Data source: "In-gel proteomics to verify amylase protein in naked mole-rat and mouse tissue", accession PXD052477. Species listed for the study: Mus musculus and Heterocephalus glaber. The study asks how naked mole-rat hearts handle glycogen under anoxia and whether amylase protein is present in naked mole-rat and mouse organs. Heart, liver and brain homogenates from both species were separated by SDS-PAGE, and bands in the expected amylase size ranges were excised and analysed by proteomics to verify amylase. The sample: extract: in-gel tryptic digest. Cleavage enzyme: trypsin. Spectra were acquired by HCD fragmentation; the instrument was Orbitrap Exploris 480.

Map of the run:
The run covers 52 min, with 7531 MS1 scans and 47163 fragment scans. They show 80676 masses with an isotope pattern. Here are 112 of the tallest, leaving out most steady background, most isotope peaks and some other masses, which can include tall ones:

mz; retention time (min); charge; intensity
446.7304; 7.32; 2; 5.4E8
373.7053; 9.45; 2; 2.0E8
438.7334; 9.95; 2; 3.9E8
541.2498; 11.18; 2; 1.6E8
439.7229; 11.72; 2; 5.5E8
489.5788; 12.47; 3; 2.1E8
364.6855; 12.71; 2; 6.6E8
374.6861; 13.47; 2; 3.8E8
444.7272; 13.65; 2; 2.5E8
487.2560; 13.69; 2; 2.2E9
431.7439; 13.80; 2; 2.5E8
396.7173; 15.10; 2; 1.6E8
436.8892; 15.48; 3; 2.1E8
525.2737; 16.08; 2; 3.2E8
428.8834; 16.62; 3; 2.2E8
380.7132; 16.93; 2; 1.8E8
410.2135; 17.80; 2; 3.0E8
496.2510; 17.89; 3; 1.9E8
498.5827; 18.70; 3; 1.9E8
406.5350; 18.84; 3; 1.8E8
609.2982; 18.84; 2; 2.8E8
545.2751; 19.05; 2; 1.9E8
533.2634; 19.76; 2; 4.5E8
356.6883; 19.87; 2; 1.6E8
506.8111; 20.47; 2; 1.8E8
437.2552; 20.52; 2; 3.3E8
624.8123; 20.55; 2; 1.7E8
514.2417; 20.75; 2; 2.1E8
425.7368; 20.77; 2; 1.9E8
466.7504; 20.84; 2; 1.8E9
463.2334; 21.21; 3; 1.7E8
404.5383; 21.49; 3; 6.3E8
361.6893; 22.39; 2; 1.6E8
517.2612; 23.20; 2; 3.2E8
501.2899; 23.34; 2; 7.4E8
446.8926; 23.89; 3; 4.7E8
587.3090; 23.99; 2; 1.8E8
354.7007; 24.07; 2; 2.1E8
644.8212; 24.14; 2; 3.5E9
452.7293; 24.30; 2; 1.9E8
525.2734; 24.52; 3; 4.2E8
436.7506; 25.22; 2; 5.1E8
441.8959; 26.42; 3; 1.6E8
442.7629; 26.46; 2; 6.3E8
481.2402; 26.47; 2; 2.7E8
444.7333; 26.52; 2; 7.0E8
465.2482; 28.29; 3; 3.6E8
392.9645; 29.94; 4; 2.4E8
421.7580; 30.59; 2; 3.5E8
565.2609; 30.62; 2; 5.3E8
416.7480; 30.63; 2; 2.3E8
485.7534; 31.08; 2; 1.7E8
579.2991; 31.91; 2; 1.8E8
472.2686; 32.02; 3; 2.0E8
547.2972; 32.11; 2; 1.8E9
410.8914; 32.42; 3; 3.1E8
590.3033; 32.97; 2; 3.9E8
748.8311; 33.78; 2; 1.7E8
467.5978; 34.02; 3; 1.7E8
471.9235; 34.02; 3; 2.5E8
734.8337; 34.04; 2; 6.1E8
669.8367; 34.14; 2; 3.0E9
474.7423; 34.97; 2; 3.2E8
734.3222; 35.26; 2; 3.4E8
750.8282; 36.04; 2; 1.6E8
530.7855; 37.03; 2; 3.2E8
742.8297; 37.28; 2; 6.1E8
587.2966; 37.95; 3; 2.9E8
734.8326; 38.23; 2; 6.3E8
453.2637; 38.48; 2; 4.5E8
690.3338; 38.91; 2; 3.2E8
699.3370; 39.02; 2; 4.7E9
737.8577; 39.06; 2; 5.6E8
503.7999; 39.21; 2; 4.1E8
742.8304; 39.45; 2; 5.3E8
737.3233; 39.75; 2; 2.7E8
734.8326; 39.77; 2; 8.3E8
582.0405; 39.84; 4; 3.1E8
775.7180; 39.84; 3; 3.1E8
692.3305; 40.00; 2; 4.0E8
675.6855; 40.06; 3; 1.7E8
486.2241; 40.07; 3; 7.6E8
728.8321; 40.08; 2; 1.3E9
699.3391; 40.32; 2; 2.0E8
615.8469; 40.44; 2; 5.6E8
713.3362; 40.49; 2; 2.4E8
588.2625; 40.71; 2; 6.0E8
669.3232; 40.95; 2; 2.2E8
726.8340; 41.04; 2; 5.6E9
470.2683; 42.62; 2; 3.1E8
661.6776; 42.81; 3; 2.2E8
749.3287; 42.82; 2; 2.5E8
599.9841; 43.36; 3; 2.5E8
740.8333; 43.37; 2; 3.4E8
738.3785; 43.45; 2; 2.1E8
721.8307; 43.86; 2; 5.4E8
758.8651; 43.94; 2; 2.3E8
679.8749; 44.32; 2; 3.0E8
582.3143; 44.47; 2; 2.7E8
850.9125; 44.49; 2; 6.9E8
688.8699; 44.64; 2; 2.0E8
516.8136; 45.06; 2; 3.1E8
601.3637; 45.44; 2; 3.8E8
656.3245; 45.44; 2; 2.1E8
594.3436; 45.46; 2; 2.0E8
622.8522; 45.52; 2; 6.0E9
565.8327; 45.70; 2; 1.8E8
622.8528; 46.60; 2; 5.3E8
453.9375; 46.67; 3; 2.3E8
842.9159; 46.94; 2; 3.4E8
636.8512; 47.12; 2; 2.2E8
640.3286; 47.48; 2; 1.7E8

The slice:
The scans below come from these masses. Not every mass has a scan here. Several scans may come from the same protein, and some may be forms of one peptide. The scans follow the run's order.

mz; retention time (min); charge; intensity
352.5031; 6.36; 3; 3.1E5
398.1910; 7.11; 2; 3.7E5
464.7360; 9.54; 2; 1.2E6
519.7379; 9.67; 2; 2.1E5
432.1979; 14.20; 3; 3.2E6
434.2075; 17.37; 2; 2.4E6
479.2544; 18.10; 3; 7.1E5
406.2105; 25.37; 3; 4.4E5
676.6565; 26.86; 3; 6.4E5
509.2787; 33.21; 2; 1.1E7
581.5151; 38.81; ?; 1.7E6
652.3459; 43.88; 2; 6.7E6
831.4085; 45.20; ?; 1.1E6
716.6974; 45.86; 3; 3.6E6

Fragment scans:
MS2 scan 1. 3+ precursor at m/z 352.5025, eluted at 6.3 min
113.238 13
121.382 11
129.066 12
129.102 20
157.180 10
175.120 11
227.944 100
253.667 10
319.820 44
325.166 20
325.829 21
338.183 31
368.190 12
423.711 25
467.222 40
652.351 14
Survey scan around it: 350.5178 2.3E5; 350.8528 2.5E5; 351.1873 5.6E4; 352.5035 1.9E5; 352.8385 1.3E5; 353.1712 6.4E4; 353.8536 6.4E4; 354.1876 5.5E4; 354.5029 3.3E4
ID: QQM[Oxidation]GKEYR, 99%
Peak identities: 175.120 -> y1; 338.183 -> y2; 467.222 -> y3; 652.351 -> y5

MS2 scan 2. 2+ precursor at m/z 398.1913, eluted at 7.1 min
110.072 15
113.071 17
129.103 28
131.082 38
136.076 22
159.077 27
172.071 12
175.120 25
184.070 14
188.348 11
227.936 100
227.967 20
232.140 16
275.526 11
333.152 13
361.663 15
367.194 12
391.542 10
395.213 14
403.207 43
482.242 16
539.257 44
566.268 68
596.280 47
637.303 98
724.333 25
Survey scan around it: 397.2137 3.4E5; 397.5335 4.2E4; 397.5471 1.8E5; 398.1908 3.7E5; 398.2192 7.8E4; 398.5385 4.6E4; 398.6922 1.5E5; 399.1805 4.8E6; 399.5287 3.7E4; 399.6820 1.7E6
ID: ASAYNNR, 99%
Peak identities: 131.082 -> a2; 136.076 -> immonium Y; 159.077 -> b2; 175.120 -> y1; 403.207 -> y3; 566.268 -> y4; 637.303 -> y5; 724.333 -> y6

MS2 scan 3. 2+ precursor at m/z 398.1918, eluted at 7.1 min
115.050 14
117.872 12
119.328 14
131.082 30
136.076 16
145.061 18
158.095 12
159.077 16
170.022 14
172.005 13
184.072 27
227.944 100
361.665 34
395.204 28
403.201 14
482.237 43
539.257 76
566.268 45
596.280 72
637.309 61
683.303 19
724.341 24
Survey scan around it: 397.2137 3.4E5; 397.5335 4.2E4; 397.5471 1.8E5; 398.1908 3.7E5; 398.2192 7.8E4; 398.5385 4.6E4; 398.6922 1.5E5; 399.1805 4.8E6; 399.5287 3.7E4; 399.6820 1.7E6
Same precursor as scan 2 and at about the same time. The peaks in common include scan 2's b2, y3, y4, y5 and y6.
ID: ASAYNNR, 99%
Peak identities: 131.082 -> a2; 136.076 -> immonium Y; 158.095 -> y1-NH3; 159.077 -> b2; 403.201 -> y3; 566.268 -> y4; 637.309 -> y5; 724.341 -> y6
Probable second peptide in the scan: GGSGGSYGR, 2+, precursor 399.18. Ions: 115.050 -> b2; 395.204 -> y3; 482.237 -> y4; 539.257 -> y5; 596.280 -> y6

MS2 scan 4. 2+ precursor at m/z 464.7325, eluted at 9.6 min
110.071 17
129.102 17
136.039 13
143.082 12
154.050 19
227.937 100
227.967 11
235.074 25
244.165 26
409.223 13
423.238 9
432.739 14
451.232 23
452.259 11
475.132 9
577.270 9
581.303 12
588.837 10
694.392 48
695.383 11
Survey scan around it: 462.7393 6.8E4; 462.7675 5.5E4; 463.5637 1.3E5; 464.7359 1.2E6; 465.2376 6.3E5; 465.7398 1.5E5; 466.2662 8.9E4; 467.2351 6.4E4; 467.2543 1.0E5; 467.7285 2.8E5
ID: SM[Oxidation]LEAHPK, 99%
Peak identities: 110.071 -> immonium H; 129.102 -> y1-H2O; 235.074 -> b2; 244.165 -> y2; 451.232 -> int. LEAH; 452.259 -> y4; 581.303 -> y5; 694.392 -> y6

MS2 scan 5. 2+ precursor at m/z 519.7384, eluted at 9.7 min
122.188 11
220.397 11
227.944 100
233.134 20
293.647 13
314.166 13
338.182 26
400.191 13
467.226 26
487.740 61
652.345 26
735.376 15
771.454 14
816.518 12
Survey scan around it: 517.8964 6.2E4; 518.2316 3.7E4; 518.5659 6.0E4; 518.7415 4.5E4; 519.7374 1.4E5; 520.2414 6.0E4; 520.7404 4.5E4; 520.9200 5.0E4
Relative to scan 1, the neutral mass is about 17.02 Da lighter. Recurring here: scan 1's y2, y3 and y5.
ID: [Gln->pyro-Glu]-QQM[Oxidation]GKEYR, 99%
Peak identities: 338.182 -> y2; 400.191 -> y6++; 467.226 -> y3; 487.740 -> p-CH4SO++; 652.345 -> y5; 735.376 -> y6-CH4SO

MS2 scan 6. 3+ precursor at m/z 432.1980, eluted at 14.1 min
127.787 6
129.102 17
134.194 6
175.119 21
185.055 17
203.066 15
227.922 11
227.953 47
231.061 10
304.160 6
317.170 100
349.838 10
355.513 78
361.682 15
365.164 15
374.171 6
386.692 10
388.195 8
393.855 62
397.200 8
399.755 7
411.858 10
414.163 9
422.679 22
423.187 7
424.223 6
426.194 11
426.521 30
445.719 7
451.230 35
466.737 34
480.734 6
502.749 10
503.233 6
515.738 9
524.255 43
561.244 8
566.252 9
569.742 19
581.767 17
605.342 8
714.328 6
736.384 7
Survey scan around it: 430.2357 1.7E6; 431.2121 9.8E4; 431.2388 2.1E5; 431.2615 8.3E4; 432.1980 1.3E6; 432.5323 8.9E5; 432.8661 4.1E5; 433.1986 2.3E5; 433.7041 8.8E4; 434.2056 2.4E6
ID: DDDARRDFER, 98%
Peak identities: 175.119 -> y1; 203.066 -> a2; 231.061 -> b2; 304.160 -> y2; 317.170 -> y7+++; 355.513 -> y8+++; 361.682 -> y5++; 365.164 -> b6++; 393.855 -> y9+++; 414.163 -> b7-NH3++; 422.679 -> b7++; 426.194 -> p-H2O+++; 426.521 -> p-NH3+++; 451.230 -> y3; 466.737 -> y7-NH3++; 524.255 -> y8-NH3++; 566.252 -> y4; 581.767 -> y9-NH3++

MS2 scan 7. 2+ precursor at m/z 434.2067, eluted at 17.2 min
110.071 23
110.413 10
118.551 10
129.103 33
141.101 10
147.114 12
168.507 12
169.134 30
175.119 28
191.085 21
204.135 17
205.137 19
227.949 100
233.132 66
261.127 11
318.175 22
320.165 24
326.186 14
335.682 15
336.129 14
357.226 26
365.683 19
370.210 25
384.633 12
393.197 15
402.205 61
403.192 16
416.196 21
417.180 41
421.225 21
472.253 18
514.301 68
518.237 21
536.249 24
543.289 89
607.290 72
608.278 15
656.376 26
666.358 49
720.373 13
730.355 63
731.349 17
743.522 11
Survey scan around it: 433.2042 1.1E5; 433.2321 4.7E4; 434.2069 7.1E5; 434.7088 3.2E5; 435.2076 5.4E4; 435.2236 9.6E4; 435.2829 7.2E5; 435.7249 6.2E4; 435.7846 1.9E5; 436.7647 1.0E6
ID: M[Oxidation]LADVM[Oxidation]R, 85%; alternatively other, 15%
Peak identities: 175.119 -> y1; 233.132 -> a2; 261.127 -> b2; 357.226 -> y3-CH4SO; 402.205 -> p-CH4SO++; 421.225 -> y3; 472.253 -> y4-CH4SO; 518.237 -> y4-H2O; 536.249 -> y4; 543.289 -> y5-CH4SO; 607.290 -> y5; 656.376 -> y6-CH4SO; 720.373 -> y6

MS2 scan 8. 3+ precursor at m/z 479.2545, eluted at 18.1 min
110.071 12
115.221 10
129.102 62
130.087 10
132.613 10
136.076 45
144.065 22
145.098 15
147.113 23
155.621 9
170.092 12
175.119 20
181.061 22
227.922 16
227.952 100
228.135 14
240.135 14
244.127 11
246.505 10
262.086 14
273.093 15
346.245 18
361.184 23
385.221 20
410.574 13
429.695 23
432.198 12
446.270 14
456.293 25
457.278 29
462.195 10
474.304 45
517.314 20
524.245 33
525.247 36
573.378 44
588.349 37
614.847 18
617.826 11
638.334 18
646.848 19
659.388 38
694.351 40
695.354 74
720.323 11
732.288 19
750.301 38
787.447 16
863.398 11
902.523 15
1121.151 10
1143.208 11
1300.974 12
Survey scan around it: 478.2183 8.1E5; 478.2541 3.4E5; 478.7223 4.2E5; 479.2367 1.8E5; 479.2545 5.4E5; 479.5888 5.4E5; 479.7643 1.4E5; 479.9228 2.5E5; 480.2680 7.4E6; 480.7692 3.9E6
ID: [Acetyl]-TM[Oxidation]DKSELVQKAK, 99%
Peak identities: 129.102 -> y1-H2O; 130.087 -> y1-NH3; 144.065 -> b1; 147.113 -> y1; 273.093 -> b2-H2O; 346.245 -> y3; 432.198 -> b7++; 456.293 -> y4-H2O; 457.278 -> y4-NH3; 474.304 -> y4; 573.378 -> y5; 614.847 -> y11-CH4SO++; 638.334 -> y11-NH3++; 646.848 -> y11++; 732.288 -> b6-H2O; 750.301 -> b6; 863.398 -> b7; 902.523 -> y8

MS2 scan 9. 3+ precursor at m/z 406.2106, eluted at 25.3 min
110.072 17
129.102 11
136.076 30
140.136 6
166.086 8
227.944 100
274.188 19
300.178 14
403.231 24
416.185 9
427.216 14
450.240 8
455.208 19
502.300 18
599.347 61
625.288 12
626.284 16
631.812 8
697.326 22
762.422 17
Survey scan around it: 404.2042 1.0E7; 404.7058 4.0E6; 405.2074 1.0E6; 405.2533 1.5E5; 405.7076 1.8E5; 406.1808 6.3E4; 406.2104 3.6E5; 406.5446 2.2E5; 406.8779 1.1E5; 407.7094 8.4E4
ID: VM[Oxidation]AHYPVEVR, 99%
Peak identities: 110.072 -> immonium H; 136.076 -> immonium Y; 274.188 -> y2; 300.178 -> y5++; 403.231 -> y3; 450.240 -> y7++; 455.208 -> b4; 502.300 -> y4; 599.347 -> y5; 762.422 -> y6

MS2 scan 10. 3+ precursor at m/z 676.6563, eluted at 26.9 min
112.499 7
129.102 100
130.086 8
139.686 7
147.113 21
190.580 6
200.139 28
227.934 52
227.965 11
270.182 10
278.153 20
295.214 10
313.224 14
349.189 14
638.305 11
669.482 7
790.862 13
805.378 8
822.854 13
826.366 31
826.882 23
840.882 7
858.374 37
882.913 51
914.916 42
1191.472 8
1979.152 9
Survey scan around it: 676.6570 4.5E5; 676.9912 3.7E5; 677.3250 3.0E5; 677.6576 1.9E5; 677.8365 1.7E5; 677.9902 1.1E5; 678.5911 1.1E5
ID: AKLAEQAERYDDM[Oxidation]AAAMK, 90%
Peak identities: 129.102 -> y1-H2O; 130.086 -> y1-NH3; 147.113 -> y1; 200.139 -> b2; 278.153 -> y2; 295.214 -> b3-H2O; 313.224 -> b3; 349.189 -> y3; 638.305 -> y6; 790.862 -> y14-CH4SO++; 822.854 -> y14++; 858.374 -> y15++; 882.913 -> y16-CH4SO++; 914.916 -> y16++

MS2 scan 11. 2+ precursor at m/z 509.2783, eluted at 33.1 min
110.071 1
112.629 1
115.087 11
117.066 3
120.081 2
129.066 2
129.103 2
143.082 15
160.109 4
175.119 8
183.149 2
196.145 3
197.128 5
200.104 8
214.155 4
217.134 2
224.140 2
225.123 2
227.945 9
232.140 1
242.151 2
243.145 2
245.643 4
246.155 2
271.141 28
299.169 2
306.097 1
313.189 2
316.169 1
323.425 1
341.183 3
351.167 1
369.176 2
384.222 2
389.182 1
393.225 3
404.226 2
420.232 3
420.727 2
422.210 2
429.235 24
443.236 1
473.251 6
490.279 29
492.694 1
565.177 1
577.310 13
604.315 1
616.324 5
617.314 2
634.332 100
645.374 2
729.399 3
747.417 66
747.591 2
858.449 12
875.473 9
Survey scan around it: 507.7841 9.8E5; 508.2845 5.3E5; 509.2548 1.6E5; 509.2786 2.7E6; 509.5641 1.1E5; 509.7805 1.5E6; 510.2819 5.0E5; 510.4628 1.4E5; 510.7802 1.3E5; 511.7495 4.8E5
ID: AAQLGSPFAR, 99%
Peak identities: 115.087 -> a2; 120.081 -> immonium F; 143.082 -> b2; 175.119 -> y1; 200.104 -> int. AQ; 214.155 -> int. QL-CO; 242.151 -> int. QL; 243.145 -> a3; 246.155 -> y2; 271.141 -> b3; 299.169 -> int. QLG; 313.189 -> int. AQL; 384.222 -> b4; 389.182 -> int. GSPF; 393.225 -> y3; 429.235 -> y8-H2O++; 473.251 -> y4-NH3; 490.279 -> y4; 577.310 -> y5; 616.324 -> y6-H2O; 634.332 -> y6; 729.399 -> y7-H2O; 747.417 -> y7; 858.449 -> y8-NH3; 875.473 -> y8

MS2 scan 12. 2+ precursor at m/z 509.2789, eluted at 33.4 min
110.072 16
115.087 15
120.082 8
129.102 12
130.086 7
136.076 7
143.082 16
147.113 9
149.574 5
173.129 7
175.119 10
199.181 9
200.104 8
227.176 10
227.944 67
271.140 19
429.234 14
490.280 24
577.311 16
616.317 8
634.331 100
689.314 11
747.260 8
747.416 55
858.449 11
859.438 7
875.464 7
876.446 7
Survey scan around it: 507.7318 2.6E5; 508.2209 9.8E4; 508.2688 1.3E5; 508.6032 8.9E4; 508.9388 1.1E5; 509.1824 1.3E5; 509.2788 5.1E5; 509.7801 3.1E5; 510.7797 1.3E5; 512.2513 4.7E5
The same precursor as scan 11 and at about the same time. Recurring here: that scan's b2, b3, y1, y4, y5, y6, y7 and y8.
ID: AAQLGSPFAR, 99%
Peak identities: 115.087 -> a2; 120.082 -> immonium F; 143.082 -> b2; 175.119 -> y1; 200.104 -> int. AQ; 271.140 -> b3; 429.234 -> y8-H2O++; 490.280 -> y4; 577.311 -> y5; 616.317 -> y6-H2O; 634.331 -> y6; 747.416 -> y7; 858.449 -> y8-NH3; 875.464 -> y8

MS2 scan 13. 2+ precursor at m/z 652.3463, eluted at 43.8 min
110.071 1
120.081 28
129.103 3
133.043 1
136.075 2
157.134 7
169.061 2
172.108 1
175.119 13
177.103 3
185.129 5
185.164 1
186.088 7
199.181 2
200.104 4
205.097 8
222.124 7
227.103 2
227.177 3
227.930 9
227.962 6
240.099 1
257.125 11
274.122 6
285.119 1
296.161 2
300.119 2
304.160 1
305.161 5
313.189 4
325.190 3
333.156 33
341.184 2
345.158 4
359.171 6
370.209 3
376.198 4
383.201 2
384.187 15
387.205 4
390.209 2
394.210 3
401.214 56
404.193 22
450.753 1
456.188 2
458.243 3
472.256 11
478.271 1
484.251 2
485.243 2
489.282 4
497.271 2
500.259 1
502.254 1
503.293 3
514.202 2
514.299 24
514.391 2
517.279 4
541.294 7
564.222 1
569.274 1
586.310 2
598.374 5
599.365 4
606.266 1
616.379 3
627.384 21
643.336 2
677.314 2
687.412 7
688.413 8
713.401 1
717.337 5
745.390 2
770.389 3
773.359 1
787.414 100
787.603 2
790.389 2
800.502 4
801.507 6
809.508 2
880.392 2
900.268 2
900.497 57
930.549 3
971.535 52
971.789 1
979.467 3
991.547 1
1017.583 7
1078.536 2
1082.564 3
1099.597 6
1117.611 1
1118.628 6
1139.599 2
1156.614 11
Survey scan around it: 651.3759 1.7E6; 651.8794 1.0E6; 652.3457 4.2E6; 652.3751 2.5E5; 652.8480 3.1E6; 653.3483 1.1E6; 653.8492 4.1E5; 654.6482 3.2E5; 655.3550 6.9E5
ID: FGQAIC[Carbamidomethyl]LLPER, 99%
Peak identities: 120.081 -> immonium F; 133.043 -> immonium C(cam); 172.108 -> int. QA-CO; 175.119 -> y1; 177.103 -> a2; 186.088 -> int. GQ; 199.181 -> int. LL-CO; 200.104 -> int. QA; 205.097 -> b2; 227.103 -> int. PE; 227.177 -> int. LL; 257.125 -> int. GQA; 274.122 -> int. IC[Carbamidomethyl]; 304.160 -> y2; 305.161 -> a3; 313.189 -> int. QAI; 333.156 -> b3; 345.158 -> int. AIC[Carbamidomethyl]; 370.209 -> int. GQAI; 376.198 -> a4; 383.201 -> y3-H2O; 384.187 -> y3-NH3; 387.205 -> int. IC[Carbamidomethyl]L; 394.210 -> y6++; 401.214 -> y3; 404.193 -> b4; 450.753 -> y7++; 458.243 -> int. AIC[Carbamidomethyl]L; 489.282 -> a5; 497.271 -> y4-NH3; 514.299 -> y4; 517.279 -> b5; 541.294 -> y9-H2O++; 627.384 -> y5; 643.336 -> p-H2O++; 677.314 -> b6; 770.389 -> y6-NH3; 773.359 -> b7-NH3; 787.414 -> y6; 790.389 -> b7; 900.497 -> y7; 971.535 -> y8; 1082.564 -> y9-NH3; 1099.597 -> y9; 1139.599 -> y10-NH3; 1156.614 -> y10
Probable second peptide in the scan: ALTSEIALLQSR, 2+, precursor 651.38. Ions: 185.129 -> b2; 390.209 -> y3; 502.254 -> b5; 503.293 -> y4; 616.379 -> y5; 687.412 -> y6; 800.502 -> y7

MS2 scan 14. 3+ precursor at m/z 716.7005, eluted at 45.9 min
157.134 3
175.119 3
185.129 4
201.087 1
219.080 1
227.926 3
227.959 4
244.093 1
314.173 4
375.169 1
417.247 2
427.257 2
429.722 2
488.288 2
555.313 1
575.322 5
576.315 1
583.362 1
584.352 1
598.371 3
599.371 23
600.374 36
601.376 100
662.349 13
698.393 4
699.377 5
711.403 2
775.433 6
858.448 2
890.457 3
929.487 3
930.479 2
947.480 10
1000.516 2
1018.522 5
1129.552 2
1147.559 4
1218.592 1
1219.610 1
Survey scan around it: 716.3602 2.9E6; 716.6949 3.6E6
ID: ALELQGVM[Oxidation]AAEAGDLSSALER picked at isotope +1, 90%
Peak identities: 157.134 -> a2; 175.119 -> y1; 185.129 -> b2; 244.093 -> int. AGD; 314.173 -> b3; 375.169 -> int. GVM[Oxidation]A; 417.247 -> y3; 427.257 -> b4; 488.288 -> y4; 555.313 -> b5; 575.322 -> y5; 662.349 -> y6; 711.403 -> b7; 775.433 -> y7; 858.448 -> b8; 890.457 -> y8; 929.487 -> b9; 947.480 -> y9; 1000.516 -> b10; 1018.522 -> y10; 1129.552 -> b11; 1147.559 -> y11; 1218.592 -> y12

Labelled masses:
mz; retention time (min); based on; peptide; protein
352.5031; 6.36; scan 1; QQM[Oxidation]GKEYR; Ywhab
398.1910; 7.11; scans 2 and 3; ASAYNNR; Ttc36
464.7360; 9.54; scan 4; SM[Oxidation]LEAHPK; L-gulonolactone oxidase (G5BY89)
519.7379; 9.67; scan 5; [Gln->pyro-Glu]-QQM[Oxidation]GKEYR; Ywhab
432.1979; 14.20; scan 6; DDDARRDFER; Ttc36
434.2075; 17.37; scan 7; M[Oxidation]LADVM[Oxidation]R; Ttc36
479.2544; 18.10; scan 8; [Acetyl]-TM[Oxidation]DKSELVQKAK; Ywhab
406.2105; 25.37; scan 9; VM[Oxidation]AHYPVEVR; L-gulonolactone oxidase (G5BY89)
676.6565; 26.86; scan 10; AKLAEQAERYDDM[Oxidation]AAAMK; Ywhab
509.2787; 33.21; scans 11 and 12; AAQLGSPFAR; Ttc36
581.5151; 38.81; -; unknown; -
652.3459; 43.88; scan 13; FGQAIC[Carbamidomethyl]LLPER; Ttc36
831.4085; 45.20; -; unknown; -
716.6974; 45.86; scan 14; ALELQGVM[Oxidation]AAEAGDLSSALER picked at isotope +1; Ttc36

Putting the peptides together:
- Scans 1, 5, 8 and 10: 3 peptides of 14-3-3 protein beta/alpha (Ywhab, Q9CQV8, Mus musculus). These scans cover residues 2-29 and 78-85 of its 246 residues.
- Scans 2, 3, 6, 7, 11, 12, 13 and 14: 6 peptides of Tetratricopeptide repeat protein 36 (Ttc36, A0AAX6PQ21, Heterocephalus glaber). These scans cover residues 52-90, 138-157 and 173-179 of its 188 residues.
- Scans 4 and 9: 2 peptides of L-gulonolactone oxidase (GW7_07615, G5BY89, Heterocephalus glaber). These scans cover residues 365-382 of its 480 residues.